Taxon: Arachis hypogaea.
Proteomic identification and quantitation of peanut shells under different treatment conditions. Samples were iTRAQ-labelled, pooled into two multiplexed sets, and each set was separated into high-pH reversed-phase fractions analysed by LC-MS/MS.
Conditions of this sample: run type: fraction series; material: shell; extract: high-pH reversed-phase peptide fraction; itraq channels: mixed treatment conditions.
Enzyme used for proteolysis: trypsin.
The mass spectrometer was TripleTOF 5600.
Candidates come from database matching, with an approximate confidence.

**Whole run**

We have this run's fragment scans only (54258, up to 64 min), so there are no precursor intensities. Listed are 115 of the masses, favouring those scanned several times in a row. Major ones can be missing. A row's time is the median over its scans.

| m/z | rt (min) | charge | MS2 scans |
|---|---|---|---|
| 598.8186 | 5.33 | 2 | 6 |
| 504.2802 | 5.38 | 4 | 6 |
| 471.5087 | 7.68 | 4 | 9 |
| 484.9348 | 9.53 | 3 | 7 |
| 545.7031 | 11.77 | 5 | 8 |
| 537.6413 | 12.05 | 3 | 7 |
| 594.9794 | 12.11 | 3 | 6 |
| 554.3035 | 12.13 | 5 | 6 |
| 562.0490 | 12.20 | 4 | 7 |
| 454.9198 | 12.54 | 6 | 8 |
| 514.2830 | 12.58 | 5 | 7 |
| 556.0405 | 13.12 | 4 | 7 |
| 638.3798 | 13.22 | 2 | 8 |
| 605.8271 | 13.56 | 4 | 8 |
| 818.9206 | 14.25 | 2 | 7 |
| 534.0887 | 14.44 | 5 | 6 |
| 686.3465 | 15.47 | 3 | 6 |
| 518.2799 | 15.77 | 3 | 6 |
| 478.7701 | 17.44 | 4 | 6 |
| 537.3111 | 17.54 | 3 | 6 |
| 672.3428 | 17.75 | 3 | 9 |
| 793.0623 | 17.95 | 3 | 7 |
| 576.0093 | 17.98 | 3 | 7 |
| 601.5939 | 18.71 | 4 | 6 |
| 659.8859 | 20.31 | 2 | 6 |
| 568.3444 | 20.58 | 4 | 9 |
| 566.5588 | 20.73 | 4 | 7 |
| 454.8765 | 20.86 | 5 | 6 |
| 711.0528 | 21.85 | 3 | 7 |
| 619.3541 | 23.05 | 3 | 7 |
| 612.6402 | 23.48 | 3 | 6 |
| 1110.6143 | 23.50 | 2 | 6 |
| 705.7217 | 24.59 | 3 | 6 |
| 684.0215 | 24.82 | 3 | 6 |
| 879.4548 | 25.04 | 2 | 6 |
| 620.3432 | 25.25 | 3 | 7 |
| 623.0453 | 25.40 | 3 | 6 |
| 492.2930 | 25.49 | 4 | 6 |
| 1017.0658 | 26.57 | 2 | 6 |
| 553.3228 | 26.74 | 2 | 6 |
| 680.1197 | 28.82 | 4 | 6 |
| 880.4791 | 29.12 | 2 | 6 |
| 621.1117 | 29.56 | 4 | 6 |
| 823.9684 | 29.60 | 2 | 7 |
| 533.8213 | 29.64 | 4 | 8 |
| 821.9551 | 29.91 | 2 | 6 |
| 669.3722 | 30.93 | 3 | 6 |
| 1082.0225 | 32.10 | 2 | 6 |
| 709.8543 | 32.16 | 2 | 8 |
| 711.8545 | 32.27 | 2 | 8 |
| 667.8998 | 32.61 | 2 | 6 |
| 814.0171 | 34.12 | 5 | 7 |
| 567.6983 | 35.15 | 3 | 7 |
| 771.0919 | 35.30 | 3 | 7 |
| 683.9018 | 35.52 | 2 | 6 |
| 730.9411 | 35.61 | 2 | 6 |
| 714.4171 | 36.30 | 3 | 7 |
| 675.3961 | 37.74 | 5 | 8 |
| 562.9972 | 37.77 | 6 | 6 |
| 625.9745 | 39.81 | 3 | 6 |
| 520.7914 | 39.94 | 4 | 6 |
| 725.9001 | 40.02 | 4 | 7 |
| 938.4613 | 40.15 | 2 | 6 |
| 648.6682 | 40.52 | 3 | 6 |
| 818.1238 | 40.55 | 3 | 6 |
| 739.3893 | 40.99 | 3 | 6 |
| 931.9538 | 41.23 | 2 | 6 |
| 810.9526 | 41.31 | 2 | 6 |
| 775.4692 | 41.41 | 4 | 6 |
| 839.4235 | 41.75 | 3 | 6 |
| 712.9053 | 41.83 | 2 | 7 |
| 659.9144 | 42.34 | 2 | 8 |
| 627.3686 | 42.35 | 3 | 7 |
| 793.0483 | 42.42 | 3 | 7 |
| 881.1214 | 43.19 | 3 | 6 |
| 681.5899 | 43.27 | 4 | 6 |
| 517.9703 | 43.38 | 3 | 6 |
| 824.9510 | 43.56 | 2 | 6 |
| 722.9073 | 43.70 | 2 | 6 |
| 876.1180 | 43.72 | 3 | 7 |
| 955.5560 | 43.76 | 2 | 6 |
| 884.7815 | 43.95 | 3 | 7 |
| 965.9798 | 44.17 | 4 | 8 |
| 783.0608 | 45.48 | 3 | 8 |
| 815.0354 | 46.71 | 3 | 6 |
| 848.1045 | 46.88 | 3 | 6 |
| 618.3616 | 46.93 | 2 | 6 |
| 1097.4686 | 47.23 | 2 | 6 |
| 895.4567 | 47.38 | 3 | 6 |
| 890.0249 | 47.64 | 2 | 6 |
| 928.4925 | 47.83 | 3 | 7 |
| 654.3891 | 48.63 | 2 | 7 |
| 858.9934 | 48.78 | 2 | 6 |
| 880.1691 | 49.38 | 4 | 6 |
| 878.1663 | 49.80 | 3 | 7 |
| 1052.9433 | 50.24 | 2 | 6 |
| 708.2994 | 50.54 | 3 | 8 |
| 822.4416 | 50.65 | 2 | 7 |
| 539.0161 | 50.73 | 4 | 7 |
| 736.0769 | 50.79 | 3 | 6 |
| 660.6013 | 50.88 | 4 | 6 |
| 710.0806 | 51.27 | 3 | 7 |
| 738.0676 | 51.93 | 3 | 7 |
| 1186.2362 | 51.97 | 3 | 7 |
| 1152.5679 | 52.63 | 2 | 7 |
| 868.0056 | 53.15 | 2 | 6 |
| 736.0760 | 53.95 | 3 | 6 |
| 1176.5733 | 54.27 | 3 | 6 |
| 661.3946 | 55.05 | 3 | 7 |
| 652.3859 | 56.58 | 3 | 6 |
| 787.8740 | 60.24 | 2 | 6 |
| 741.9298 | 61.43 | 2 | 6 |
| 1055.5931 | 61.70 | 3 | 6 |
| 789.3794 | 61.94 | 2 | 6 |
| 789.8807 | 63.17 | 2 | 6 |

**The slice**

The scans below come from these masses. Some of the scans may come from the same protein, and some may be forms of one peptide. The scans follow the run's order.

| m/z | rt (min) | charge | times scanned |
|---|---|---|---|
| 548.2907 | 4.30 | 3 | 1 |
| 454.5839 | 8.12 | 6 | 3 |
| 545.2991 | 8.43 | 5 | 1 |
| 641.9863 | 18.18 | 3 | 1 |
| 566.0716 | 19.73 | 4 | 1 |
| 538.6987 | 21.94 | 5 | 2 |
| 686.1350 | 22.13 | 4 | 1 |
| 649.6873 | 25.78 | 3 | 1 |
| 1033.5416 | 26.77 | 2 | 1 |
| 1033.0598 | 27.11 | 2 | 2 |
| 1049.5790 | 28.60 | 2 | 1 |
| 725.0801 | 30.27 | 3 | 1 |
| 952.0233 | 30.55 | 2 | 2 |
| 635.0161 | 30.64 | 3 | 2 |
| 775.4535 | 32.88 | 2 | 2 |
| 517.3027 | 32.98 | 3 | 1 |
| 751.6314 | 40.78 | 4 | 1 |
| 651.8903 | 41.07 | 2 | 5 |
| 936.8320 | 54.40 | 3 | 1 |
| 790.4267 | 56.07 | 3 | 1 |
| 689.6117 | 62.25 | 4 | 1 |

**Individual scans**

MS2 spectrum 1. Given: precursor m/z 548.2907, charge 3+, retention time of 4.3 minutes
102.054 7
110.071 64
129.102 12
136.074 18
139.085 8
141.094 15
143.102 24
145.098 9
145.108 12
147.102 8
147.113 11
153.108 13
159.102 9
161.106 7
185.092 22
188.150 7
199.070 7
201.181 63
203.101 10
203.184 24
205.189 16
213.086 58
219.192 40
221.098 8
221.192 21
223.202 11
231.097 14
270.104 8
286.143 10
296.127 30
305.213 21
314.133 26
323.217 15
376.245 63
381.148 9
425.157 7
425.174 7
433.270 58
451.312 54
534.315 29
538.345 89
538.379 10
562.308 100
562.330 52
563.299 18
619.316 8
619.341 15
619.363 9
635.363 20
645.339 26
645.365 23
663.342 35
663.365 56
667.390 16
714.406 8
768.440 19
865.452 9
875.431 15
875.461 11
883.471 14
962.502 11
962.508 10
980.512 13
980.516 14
Sequences that fit: {"[iTRAQ8plex]-AGETPDTESK[iTRAQ8plex]": 0.90}
Protein: acetyl-CoA carboxytransferase (accA1, E6Y6R8)
Identified fragments: 562.308: b3; 538.345: y2; 376.245: b1; 433.270: b2; 663.365: b4; 451.312: y1; 534.315: a3; 645.339: b4-H2O; 314.133: int TPD; 305.213: tag ion; 635.363: a4; 768.440: y4; 667.390: y3; 875.431: b6; 980.516: y6; 883.471: y5; 962.508: y6-H2O; 865.452: y5-H2O; 102.054: imm. E

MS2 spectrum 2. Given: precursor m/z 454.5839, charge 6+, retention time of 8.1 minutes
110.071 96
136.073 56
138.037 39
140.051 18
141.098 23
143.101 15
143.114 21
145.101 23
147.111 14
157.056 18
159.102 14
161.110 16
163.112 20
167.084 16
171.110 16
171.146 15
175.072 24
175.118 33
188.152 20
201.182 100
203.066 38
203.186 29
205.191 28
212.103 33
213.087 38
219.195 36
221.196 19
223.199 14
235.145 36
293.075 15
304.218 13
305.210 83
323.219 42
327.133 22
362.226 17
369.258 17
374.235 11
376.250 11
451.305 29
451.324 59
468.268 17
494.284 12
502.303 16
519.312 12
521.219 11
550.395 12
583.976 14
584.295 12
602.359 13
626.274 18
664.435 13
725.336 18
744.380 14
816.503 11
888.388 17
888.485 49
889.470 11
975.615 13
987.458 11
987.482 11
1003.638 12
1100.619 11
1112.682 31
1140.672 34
Sequences that fit: {"[iTRAQ8plex]-K[iTRAQ8plex]HEHPWPDNPDPNVK[iTRAQ8plex]": 0.98}
Protein: acetyl-CoA carboxytransferase (accA1, E6Y6R8)
Identified fragments: 110.071: imm. H; 305.210: tag ion; 451.324: y1; 1140.672: b4; 1112.682: a4; 369.258: b1^2; 502.303: b3^2; 583.976: b9^3; 975.615: a3; 664.435: y3; 550.395: y2

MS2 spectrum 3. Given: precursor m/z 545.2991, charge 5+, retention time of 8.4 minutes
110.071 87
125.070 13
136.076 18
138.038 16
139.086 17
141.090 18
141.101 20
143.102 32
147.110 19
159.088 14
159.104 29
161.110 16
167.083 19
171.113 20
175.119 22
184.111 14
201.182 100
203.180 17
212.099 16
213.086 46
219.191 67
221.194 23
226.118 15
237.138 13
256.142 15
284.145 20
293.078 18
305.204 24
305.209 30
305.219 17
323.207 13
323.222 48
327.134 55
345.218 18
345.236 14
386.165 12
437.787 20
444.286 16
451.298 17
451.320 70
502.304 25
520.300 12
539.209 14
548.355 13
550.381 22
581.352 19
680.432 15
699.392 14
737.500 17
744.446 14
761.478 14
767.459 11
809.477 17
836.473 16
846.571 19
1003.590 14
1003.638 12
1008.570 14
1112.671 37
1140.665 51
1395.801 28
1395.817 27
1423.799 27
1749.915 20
The same neutral mass as scan 2, at another charge and at about the same time. The peaks in common include scan 2's b3^2, b4 and y1.
Sequences that fit: {"[iTRAQ8plex]-K[iTRAQ8plex]HEHPWPDNPDPNVK[iTRAQ8plex]": 0.99}
Protein: acetyl-CoA carboxytransferase (accA1, E6Y6R8)
Identified fragments: 110.071: imm. H; 451.320: y1; 1140.665: b4; 1112.671: a4; 305.209: tag ion; 1395.801: a6; 1423.799: b6; 502.304: b3^2; 550.381: y2; 437.787: b2^2; 1749.915: b9; 846.571: a2; 737.500: b1; 761.478: y4; 744.446: y4-NH3; 159.088: imm. W; 1003.590: b3; 539.209: int PDNPD

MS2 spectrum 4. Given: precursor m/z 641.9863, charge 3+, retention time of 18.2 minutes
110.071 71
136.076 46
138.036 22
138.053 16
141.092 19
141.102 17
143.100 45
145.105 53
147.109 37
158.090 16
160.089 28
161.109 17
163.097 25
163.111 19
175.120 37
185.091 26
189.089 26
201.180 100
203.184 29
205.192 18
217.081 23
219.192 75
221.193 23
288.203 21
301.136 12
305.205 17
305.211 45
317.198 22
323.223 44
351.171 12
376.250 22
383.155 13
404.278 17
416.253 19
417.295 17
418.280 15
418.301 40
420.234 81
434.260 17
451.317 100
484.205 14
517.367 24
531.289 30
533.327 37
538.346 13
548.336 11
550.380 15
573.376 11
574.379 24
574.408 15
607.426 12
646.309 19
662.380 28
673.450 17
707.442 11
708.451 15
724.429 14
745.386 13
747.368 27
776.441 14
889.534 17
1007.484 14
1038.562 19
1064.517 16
Sequences that fit: {"[iTRAQ8plex]-DLETEDGLTN[Deamidated]DQLR": 0.95}
Protein: a variant or close relative of acetyl-CoA carboxytransferase (accA1, E6Y6R8)
Identified fragments: 420.234: b1; 305.211: tag ion; 533.327: b2; 175.120: y1; 531.289: y4; 747.368: y6; 288.203: y2; 646.309: y5; 158.090: y1-NH3; 1064.517: b7; 1007.484: b6

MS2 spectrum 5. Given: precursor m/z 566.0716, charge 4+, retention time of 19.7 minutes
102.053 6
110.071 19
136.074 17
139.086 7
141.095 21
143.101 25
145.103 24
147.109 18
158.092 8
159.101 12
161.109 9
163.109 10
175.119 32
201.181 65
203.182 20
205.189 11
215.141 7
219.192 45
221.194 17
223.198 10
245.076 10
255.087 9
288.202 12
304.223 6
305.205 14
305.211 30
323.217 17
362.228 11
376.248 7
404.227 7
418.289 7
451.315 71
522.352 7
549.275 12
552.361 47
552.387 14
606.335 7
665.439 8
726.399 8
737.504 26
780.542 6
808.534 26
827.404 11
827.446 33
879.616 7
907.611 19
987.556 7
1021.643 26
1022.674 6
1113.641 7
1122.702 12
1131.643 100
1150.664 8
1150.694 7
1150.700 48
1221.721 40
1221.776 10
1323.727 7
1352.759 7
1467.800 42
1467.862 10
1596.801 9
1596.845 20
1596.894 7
Sequences that fit: {"[iTRAQ8plex]-K[iTRAQ8plex]AVNEAMDELTK[iTRAQ8plex]": 0.90}
Protein: acetyl-CoA carboxytransferase (accA1, E6Y6R8)
Identified fragments: 451.315: y1; 1150.700: b5; 552.361: y2; 1467.800: b8; 1221.721: b6; 305.211: tag ion; 808.534: b2; 1021.643: b4; 737.504: b1; 1596.845: b9; 907.611: b3; 1122.702: a5; 665.439: y3; 1352.759: b7; 879.616: a3; 102.053: imm. E; 780.542: a2

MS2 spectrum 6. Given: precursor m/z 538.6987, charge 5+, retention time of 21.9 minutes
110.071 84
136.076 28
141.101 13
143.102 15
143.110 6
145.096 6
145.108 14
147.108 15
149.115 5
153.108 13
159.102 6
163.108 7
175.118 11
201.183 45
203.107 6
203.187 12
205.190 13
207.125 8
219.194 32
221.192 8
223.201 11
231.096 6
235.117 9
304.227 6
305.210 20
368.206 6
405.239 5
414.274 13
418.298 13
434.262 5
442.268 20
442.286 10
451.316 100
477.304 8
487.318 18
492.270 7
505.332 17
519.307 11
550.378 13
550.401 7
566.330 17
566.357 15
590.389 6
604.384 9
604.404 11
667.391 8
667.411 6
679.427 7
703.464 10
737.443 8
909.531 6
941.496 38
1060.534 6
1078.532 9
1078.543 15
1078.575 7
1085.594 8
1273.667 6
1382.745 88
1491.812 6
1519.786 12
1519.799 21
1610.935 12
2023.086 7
Sequences that fit: {"[iTRAQ8plex]-HPNRPTFLDHIYNITDK[iTRAQ8plex]": 0.90}
Protein: acetyl-CoA carboxytransferase (accA1, E6Y6R8)
Identified fragments: 451.316: y1; 1382.745: b9; 110.071: imm. H; 136.076: imm. Y; 1519.799: b10; 442.268: b1; 305.210: tag ion; 414.274: a1; 667.391: y3; 2023.086: b14; 1491.812: a10; 368.206: int PNR; 405.239: b4^2

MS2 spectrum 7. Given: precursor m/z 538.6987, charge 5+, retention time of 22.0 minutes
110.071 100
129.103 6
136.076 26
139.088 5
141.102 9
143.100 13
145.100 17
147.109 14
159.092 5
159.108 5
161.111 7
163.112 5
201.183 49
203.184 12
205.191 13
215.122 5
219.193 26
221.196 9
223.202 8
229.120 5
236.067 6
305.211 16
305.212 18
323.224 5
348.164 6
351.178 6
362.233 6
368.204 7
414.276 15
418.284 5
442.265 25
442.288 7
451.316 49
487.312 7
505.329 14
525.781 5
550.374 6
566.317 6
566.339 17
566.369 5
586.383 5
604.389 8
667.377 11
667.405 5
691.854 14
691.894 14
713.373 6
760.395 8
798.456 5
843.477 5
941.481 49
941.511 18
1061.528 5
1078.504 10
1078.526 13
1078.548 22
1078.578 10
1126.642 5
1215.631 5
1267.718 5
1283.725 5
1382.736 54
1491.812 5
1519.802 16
The same precursor as scan 6 and at about the same time. The peaks in common include that scan's b1, b9, b10, y1 and y3.
Sequences that fit: {"[iTRAQ8plex]-HPNRPTFLDHIYNITDK[iTRAQ8plex]": 0.90}
Protein: acetyl-CoA carboxytransferase (accA1, E6Y6R8)
Identified fragments: 110.071: imm. H; 1382.736: b9; 451.316: y1; 136.076: imm. Y; 442.265: b1; 566.339: y2; 1519.802: b10; 305.211: tag ion; 414.276: a1; 760.395: b10^2; 368.204: int PNR; 713.373: int PNRPTF; 667.405: y3; 1491.812: a10; 1267.718: b8

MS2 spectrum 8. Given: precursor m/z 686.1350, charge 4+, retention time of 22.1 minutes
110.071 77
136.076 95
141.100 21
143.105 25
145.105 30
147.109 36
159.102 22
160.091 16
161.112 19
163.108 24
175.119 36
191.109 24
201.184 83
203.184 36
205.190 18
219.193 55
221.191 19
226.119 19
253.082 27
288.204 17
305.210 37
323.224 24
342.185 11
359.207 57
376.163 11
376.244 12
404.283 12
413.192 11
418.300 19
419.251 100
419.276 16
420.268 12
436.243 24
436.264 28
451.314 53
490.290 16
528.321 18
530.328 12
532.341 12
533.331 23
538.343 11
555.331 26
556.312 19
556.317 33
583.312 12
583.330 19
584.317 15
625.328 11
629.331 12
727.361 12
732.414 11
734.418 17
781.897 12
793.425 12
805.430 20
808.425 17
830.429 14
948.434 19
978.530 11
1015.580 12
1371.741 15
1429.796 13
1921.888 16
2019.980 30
Sequences that fit: {"[iTRAQ8plex]-LSTYERHYK[iTRAQ8plex]GLLDHMIR at M+1": 0.45, "another sequence or form": 0.55}
Identified fragments: 419.251: y3; 136.076: imm. Y; 110.071: imm. H; 175.119: y1; 556.312: y4; 418.300: b1; 288.204: y2

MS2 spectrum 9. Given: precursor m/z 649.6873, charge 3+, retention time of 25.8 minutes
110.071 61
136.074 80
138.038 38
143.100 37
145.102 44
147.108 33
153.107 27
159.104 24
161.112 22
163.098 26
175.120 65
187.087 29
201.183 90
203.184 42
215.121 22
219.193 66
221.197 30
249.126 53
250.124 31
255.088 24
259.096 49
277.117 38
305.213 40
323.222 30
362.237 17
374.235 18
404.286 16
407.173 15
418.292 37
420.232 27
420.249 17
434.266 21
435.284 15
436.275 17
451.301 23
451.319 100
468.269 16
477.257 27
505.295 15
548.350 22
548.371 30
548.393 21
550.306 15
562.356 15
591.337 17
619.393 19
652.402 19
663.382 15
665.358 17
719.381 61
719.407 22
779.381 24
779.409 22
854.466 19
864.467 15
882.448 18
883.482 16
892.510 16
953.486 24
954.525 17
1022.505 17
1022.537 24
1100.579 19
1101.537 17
Sequences that fit: {"[iTRAQ8plex]-DGIEYAFVEAPK[iTRAQ8plex]": 0.65, "another sequence or form": 0.35}
Protein: SCD domain-containing protein (Ahy_A06g026942, A0A445CMA4), if the peptide is right
Identified fragments: 451.319: y1; 136.074: imm. Y; 719.381: b4; 305.213: tag ion; 548.371: y2; 420.232: b1; 477.257: b2; 953.486: b6; 882.448: b5; 562.356: a3

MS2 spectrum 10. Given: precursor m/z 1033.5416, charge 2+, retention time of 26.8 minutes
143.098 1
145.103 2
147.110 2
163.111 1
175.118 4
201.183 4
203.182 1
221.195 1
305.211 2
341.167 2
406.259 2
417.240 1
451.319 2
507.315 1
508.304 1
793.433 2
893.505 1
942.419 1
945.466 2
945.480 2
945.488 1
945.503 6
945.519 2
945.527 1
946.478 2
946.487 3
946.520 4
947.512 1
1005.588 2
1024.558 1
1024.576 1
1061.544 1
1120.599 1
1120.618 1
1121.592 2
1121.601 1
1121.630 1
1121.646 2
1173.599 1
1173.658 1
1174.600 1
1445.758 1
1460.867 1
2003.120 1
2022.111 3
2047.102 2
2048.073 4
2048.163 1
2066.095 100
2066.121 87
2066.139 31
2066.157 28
Sequences that fit: no confident match

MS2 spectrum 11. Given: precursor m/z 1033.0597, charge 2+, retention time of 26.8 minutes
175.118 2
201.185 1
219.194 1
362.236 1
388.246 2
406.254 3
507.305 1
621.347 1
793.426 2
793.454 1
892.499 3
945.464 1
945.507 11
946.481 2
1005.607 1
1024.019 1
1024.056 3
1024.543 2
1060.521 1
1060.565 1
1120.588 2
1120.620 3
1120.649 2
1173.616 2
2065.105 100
Sequences that fit: {"[iTRAQ8plex]-TTGGTAVIDGGLATELER": 0.90}
Protein: Hcy-binding domain-containing protein (Ahy_A06g026462, A0A445CKI1)
Identified fragments: 2065.105: prec; 945.507: y9; 1024.056: prec-H2O^2; 892.499: b7; 406.254: b1; 1120.620: b9; 175.118: y1; 793.426: b6; 1024.543: prec-NH3^2; 1173.616: y11; 1060.521: y10; 621.347: b4; 1005.607: b8; 507.305: b2

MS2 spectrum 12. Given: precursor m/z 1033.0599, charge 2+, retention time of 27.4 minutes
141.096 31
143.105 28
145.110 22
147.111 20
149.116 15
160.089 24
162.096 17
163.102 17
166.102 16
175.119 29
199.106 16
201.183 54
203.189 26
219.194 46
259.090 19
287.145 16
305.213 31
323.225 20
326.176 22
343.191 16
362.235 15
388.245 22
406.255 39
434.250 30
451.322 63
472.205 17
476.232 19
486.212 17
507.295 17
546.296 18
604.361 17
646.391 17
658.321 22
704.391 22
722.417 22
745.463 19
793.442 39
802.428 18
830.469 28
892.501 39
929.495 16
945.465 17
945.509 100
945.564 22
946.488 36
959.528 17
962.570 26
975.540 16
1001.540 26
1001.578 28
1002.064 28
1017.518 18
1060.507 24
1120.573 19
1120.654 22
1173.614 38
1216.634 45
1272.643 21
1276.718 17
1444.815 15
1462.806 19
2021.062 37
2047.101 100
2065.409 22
The same precursor as scan 11. Shared peaks include that scan's b1, b6, b7, y1, y9, y10 and y11.
Sequences that fit: {"[iTRAQ8plex]-TTGGTAVIDGGLATELER": 0.90}
Protein: Hcy-binding domain-containing protein (Ahy_A06g026462, A0A445CKI1)
Identified fragments: 945.509: y9; 1216.634: b11-H2O; 793.442: b6; 892.501: b7; 406.255: b1; 1173.614: y11; 305.213: tag ion; 175.119: y1; 1060.507: y10; 704.391: b5-H2O; 546.296: y4

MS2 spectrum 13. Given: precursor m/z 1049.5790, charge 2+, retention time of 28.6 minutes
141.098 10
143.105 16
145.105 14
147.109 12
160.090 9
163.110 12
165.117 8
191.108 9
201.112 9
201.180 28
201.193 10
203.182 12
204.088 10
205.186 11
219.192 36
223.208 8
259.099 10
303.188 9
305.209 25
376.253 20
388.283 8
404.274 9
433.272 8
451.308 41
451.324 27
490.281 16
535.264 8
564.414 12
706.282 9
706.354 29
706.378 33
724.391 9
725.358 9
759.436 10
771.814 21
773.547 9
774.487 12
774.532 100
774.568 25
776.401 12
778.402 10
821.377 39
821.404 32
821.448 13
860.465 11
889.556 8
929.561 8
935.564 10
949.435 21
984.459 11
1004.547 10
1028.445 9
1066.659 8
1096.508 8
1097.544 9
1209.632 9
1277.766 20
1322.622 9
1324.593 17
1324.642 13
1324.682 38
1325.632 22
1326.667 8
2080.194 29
Sequences that fit: {"[iTRAQ8plex]-ANTDN[Deamidated]QFIDPLLK[iTRAQ8plex]": 0.98}
Protein: acetyl-CoA carboxytransferase (accA1, E6Y6R8)
Identified fragments: 774.532: y4; 706.378: b4; 821.404: b5; 451.324: y1; 949.435: b6; 376.253: b1; 1277.766: y8; 1324.642: b9; 1096.508: b7; 889.556: y5

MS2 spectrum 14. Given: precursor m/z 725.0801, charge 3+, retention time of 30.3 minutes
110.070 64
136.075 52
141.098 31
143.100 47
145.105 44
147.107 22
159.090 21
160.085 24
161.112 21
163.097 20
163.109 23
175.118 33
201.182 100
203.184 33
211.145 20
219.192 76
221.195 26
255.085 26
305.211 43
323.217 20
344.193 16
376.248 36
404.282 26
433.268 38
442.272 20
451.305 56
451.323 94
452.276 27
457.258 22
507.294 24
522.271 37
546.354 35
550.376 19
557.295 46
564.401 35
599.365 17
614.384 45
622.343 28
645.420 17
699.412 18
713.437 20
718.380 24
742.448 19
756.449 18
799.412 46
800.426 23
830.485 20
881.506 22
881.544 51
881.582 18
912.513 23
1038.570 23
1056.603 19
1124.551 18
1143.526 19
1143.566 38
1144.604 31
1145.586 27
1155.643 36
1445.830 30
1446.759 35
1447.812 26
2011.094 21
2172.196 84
Sequences that fit: {"[iTRAQ8plex]-FFQLDTVHPAVYK[iTRAQ8plex]": 0.99}
Protein: Translation initiation factor eIF2B subunit delta (Ahy_Scaffold8g108476, A0A444WNB4)
Identified fragments: 451.323: y1; 110.070: imm. H; 136.075: imm. Y; 881.544: y5; 614.384: y2; 305.211: tag ion; 1155.643: b7; 452.276: b1; 1038.570: b6-H2O; 713.437: y3; 699.412: a3

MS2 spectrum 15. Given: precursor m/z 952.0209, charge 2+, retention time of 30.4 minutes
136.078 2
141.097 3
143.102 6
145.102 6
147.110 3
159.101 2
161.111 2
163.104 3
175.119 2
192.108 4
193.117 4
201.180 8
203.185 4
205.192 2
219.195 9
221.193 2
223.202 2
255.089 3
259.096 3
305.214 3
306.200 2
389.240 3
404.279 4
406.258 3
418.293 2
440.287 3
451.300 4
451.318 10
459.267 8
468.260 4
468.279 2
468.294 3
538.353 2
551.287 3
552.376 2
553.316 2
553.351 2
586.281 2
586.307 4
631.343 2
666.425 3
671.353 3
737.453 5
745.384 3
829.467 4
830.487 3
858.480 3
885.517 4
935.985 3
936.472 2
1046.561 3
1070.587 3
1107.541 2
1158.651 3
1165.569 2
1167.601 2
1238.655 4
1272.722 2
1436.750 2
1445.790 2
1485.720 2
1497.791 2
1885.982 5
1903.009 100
Sequences that fit: {"[iTRAQ8plex]-YYNLC[Carbamidomethyl]FSSLK[iTRAQ8plex]": 0.90}
Protein: Pectinesterase inhibitor domain-containing protein (Ahy_A10g048472, A0A445B5C2)
Identified fragments: 451.318: y1; 858.480: b4; 745.384: b3; 305.214: tag ion; 440.287: a1; 1158.651: y7; 136.078: imm. Y; 1165.569: b6; 631.343: b2; 468.279: b1

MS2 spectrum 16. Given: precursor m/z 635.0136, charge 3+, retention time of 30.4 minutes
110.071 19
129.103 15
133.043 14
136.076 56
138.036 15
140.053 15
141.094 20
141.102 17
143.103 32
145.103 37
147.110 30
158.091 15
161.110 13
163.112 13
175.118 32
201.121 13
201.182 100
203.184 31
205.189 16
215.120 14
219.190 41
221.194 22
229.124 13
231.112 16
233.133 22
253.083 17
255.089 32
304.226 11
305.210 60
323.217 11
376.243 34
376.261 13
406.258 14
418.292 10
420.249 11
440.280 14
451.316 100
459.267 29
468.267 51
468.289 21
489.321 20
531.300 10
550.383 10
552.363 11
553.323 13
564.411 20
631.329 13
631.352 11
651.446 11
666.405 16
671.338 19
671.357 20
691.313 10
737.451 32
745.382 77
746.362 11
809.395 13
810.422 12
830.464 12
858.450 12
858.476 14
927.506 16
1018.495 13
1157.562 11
The same neutral mass as scan 15, at another charge and at about the same time. Recurring here: scan 15's b2, b3, b4 and y1.
Sequences that fit: {"[iTRAQ8plex]-YYNLC[Carbamidomethyl]FSSLK[iTRAQ8plex]": 0.99}
Protein: Pectinesterase inhibitor domain-containing protein (Ahy_A10g048472, A0A445B5C2)
Identified fragments: 451.316: y1; 745.382: b3; 305.210: tag ion; 136.076: imm. Y; 468.267: b1; 564.411: y2; 440.280: a1; 133.043: imm. C(cam); 858.476: b4; 1018.495: b5; 631.329: b2; 651.446: y3

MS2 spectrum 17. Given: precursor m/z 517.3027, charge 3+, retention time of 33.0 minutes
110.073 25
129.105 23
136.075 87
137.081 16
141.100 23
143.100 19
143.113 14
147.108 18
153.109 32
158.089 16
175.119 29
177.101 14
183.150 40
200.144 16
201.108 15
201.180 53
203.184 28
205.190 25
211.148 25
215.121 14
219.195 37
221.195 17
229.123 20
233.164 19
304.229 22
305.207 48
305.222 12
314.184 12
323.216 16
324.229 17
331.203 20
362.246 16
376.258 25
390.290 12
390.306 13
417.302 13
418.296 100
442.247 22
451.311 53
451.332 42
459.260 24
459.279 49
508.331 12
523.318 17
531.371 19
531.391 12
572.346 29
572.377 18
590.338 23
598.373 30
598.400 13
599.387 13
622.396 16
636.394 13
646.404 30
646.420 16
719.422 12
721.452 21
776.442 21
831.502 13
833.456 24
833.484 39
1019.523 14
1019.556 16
Sequences that fit: {"[iTRAQ8plex]-ILN[Deamidated]AGGFIQVGR": 0.99}
Protein: protein-serine/threonine phosphatase (Ahy_A09g046720, A0A445BQQ2)
Identified fragments: 418.296: b1; 646.404: b3; 175.119: y1; 572.346: y5; 459.260: y4; 833.456: y8; 442.247: y4-NH3; 776.442: y7; 331.203: y3; 531.371: b2; 158.089: y1-NH3; 1019.523: y10; 831.502: b6; 390.306: a1; 719.422: y6; 314.184: y3-NH3

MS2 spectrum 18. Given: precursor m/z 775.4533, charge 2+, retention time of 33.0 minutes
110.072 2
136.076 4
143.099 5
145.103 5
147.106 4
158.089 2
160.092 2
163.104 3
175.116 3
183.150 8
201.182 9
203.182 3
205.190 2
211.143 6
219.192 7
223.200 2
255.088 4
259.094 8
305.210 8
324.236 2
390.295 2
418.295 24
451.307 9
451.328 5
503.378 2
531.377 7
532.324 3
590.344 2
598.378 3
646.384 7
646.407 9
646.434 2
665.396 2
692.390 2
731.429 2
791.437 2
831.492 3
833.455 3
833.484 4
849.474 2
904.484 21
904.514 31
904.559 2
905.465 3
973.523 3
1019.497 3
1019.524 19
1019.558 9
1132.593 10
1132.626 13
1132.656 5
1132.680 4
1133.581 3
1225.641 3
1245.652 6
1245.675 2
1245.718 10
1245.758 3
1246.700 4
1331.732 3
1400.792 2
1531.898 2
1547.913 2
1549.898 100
The same neutral mass as scan 17, in a different charge state and at about the same time. Recurring here: that scan's b1, b2, b3, b6, y1, y8 and y10.
Sequences that fit: {"[iTRAQ8plex]-ILN[Deamidated]AGGFIQVGR": 0.99}
Protein: protein-serine/threonine phosphatase (Ahy_A09g046720, A0A445BQQ2)
Identified fragments: 1549.898: prec; 904.514: y9; 418.295: b1; 1019.524: y10; 1132.626: y11; 646.407: b3; 305.210: tag ion; 531.377: b2; 175.116: y1; 833.455: y8; 831.492: b6; 390.295: a1; 503.378: a2

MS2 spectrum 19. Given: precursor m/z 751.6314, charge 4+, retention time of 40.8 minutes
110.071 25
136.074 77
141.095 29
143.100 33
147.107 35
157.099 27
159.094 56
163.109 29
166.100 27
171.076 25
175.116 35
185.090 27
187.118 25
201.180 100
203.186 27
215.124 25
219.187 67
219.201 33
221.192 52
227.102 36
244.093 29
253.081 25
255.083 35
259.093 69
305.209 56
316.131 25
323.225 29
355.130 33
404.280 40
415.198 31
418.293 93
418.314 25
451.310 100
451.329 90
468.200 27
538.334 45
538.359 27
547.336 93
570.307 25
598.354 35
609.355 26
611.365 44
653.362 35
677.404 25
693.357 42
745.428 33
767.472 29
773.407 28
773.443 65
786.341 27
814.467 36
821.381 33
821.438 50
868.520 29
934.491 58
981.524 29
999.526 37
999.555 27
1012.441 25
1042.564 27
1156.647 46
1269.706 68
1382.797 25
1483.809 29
Sequences that fit: {"[iTRAQ8plex]-IEPEPEPSMVQQDIVDMYM[Oxidation]K[iTRAQ8plex]": 0.65, "[iTRAQ8plex]-IEPEPEPSMVQQDIVDM[Oxidation]YMK[iTRAQ8plex]": 0.20, "[iTRAQ8plex]-IEPEPEPSM[Oxidation]VQQDIVDMYMK[iTRAQ8plex]": 0.05}
Protein: C2 domain-containing protein (Ahy_A07g031226, A0A445C3B8)
Identified fragments (first sequence): 451.310: y1; 418.293: b1; 547.336: b2; 136.074: imm. Y; 773.443: b4; 305.209: tag ion; 999.526: b6; 598.354: y2; 415.198: int PSMV; 981.524: b6-H2O; 316.131: int PSM

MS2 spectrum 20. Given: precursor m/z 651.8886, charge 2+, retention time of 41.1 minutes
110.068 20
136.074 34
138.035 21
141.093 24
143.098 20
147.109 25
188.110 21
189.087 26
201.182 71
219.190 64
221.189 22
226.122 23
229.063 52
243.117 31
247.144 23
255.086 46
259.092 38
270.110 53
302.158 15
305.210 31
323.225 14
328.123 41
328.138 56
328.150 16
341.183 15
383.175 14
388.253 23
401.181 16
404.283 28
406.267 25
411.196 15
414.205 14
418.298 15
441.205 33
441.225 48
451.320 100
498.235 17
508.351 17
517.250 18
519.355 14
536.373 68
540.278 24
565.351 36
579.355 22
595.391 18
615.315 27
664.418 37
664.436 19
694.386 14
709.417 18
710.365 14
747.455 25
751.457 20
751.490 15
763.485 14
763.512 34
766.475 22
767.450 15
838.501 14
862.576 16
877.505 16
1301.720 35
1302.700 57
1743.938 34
Sequences that fit: {"[Acetyl]-WPTLVVNK[iTRAQ8plex]": 0.65, "another sequence or form": 0.35}
Protein: Inositol polyphosphate-related phosphatase domain-containing protein (Ahy_A03g010289, A0A445DLS2), if the peptide is right
Identified fragments: 451.320: y1; 565.351: y2; 305.210: tag ion; 540.278: b4; 664.436: y3; 763.485: y4

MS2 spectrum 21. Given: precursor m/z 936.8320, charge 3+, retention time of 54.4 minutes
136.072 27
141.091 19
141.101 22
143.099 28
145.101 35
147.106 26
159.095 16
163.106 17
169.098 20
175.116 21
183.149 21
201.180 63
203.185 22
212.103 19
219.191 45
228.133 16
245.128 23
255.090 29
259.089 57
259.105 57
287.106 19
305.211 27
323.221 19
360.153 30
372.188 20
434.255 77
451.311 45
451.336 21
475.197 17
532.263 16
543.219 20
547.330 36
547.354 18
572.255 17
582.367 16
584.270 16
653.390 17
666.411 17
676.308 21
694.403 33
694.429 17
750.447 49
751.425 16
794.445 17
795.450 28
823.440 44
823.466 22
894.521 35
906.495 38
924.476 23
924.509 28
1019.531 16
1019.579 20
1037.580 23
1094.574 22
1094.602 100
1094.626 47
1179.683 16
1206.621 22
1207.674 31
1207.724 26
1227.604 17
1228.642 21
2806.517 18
Sequences that fit: {"[iTRAQ8plex]-ELFETIGIPFDNSFGSPAMK[iTRAQ8plex]": 0.99}
Protein: Nuclear pore complex protein NUP214 (Ahy_B01g052396, A0A445APB5)
Identified fragments: 1094.602: b7; 434.255: b1; 750.447: y4; 451.311: y1; 823.440: b4; 906.495: b5-H2O; 547.330: b2; 694.403: b3; 1207.674: b8; 360.153: int PFD; 924.509: b5; 795.450: a4; 305.211: tag ion; 1037.580: b6; 1019.579: b6-H2O; 666.411: a3; 653.390: y3; 582.367: y2; 1179.683: a8

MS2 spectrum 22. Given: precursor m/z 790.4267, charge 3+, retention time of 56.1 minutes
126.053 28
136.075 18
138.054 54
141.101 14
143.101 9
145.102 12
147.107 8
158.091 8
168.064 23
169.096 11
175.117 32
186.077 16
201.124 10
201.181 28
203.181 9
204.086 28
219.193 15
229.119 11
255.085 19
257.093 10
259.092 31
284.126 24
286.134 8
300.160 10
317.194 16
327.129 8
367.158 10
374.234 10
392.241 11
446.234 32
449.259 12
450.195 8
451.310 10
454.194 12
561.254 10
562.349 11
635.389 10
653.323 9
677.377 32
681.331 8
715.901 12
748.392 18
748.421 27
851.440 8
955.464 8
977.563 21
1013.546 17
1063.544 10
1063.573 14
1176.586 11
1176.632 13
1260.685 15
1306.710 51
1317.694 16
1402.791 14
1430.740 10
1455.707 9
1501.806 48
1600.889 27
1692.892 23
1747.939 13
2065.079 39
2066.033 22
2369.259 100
Sequences that fit: {"[iTRAQ8plex]-SGLDAISDIYSILRDEAAR": 0.99}
Protein: DNA replication licensing factor MCM7 (Ahy_A06g027112, A0A445CMT0)
Identified fragments: 2369.259: prec; 1306.710: y11; 677.377: b4; 175.117: y1; 446.234: y4; 748.421: b5; 1692.892: y15; 136.075: imm. Y; 1013.546: y9-NH3; 317.194: y3; 1176.632: b9; 449.259: b2; 562.349: b3; 1176.586: y10-NH3; 392.241: b1; 1063.544: b8; 561.254: y5; 158.091: y1-NH3

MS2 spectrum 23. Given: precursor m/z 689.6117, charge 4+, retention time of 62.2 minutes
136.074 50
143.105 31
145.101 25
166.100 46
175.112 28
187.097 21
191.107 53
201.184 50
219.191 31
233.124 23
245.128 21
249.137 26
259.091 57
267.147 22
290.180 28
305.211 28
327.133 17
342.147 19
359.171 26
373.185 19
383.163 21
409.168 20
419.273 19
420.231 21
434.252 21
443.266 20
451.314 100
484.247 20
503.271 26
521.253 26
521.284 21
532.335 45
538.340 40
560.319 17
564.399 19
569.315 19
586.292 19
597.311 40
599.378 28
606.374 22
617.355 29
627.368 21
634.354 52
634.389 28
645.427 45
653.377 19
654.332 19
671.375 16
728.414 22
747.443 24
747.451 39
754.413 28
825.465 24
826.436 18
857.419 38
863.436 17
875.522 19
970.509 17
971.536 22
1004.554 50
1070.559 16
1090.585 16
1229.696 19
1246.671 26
Sequences that fit: {"[iTRAQ8plex]-DTLLQELEYYLNMATDSK[iTRAQ8plex]": 0.99}
Protein: SCD domain-containing protein (Ahy_A06g026942, A0A445CMA4)
Identified fragments: 451.314: y1; 1004.554: b6; 136.074: imm. Y; 538.340: y2; 747.451: b4; 305.211: tag ion; 754.413: y4; 503.271: b2-H2O; 1246.671: b8; 359.171: int LNM; 825.465: y5; 606.374: a3; 521.284: b2; 420.231: b1; 653.377: y3; 875.522: b5; 1070.559: y7

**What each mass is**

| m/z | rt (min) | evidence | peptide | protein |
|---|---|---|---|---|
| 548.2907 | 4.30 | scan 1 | [iTRAQ8plex]-AGETPDTESK[iTRAQ8plex] | accA1 |
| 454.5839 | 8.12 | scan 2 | [iTRAQ8plex]-K[iTRAQ8plex]HEHPWPDNPDPNVK[iTRAQ8plex] | accA1 |
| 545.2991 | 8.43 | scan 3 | [iTRAQ8plex]-K[iTRAQ8plex]HEHPWPDNPDPNVK[iTRAQ8plex] | accA1 |
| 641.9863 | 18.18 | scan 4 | [iTRAQ8plex]-DLETEDGLTN[Deamidated]DQLR | a variant or close relative of accA1 |
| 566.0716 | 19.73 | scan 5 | [iTRAQ8plex]-K[iTRAQ8plex]AVNEAMDELTK[iTRAQ8plex] | accA1 |
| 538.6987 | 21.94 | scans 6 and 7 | [iTRAQ8plex]-HPNRPTFLDHIYNITDK[iTRAQ8plex] | accA1 |
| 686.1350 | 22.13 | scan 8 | [iTRAQ8plex]-LSTYERHYK[iTRAQ8plex]GLLDHMIR at M+1 (only a guess) | - |
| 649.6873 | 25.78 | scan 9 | [iTRAQ8plex]-DGIEYAFVEAPK[iTRAQ8plex] (uncertain) | SCD domain-containing protein (A0A445CMA4), if the peptide is right |
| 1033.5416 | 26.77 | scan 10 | no label | - |
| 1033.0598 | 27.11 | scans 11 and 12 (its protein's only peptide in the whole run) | [iTRAQ8plex]-TTGGTAVIDGGLATELER | Hcy-binding domain-containing protein (A0A445CKI1) (rests on one peptide) |
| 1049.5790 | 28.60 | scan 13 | [iTRAQ8plex]-ANTDN[Deamidated]QFIDPLLK[iTRAQ8plex] | accA1 |
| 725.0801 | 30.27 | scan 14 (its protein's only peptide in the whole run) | [iTRAQ8plex]-FFQLDTVHPAVYK[iTRAQ8plex] | Translation initiation factor eIF2B subunit delta (A0A444WNB4) (rests on one peptide) |
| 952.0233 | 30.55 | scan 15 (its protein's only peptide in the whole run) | [iTRAQ8plex]-YYNLC[Carbamidomethyl]FSSLK[iTRAQ8plex] | Pectinesterase inhibitor domain-containing protein (A0A445B5C2) (rests on one peptide) |
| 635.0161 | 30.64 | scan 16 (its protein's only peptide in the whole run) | [iTRAQ8plex]-YYNLC[Carbamidomethyl]FSSLK[iTRAQ8plex] | Pectinesterase inhibitor domain-containing protein (A0A445B5C2) (rests on one peptide) |
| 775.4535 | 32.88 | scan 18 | [iTRAQ8plex]-ILN[Deamidated]AGGFIQVGR | protein-serine/threonine phosphatase (A0A445BQQ2) |
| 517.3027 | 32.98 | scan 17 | [iTRAQ8plex]-ILN[Deamidated]AGGFIQVGR | protein-serine/threonine phosphatase (A0A445BQQ2) |
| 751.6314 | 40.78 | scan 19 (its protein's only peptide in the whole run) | [iTRAQ8plex]-IEPEPEPSMVQQDIVDMYM[Oxidation]K[iTRAQ8plex] (site uncertain) | C2 domain-containing protein (A0A445C3B8) (rests on one peptide) |
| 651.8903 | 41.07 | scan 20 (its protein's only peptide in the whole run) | [Acetyl]-WPTLVVNK[iTRAQ8plex] (uncertain) | Inositol polyphosphate-related phosphatase domain-containing protein (A0A445DLS2), if the peptide is right (rests on one peptide) |
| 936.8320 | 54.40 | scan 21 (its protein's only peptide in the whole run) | [iTRAQ8plex]-ELFETIGIPFDNSFGSPAMK[iTRAQ8plex] | Nuclear pore complex protein NUP214 (A0A445APB5) (rests on one peptide) |
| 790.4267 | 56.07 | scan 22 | [iTRAQ8plex]-SGLDAISDIYSILRDEAAR | DNA replication licensing factor MCM7 (A0A445CMT0) |
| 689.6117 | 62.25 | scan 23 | [iTRAQ8plex]-DTLLQELEYYLNMATDSK[iTRAQ8plex] | SCD domain-containing protein (A0A445CMA4) |

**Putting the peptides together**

- Scans 1, 2, 3, 4, 5, 6, 7 and 13: 6 peptides of acetyl-CoA carboxytransferase (accA1, E6Y6R8) or of its close relatives.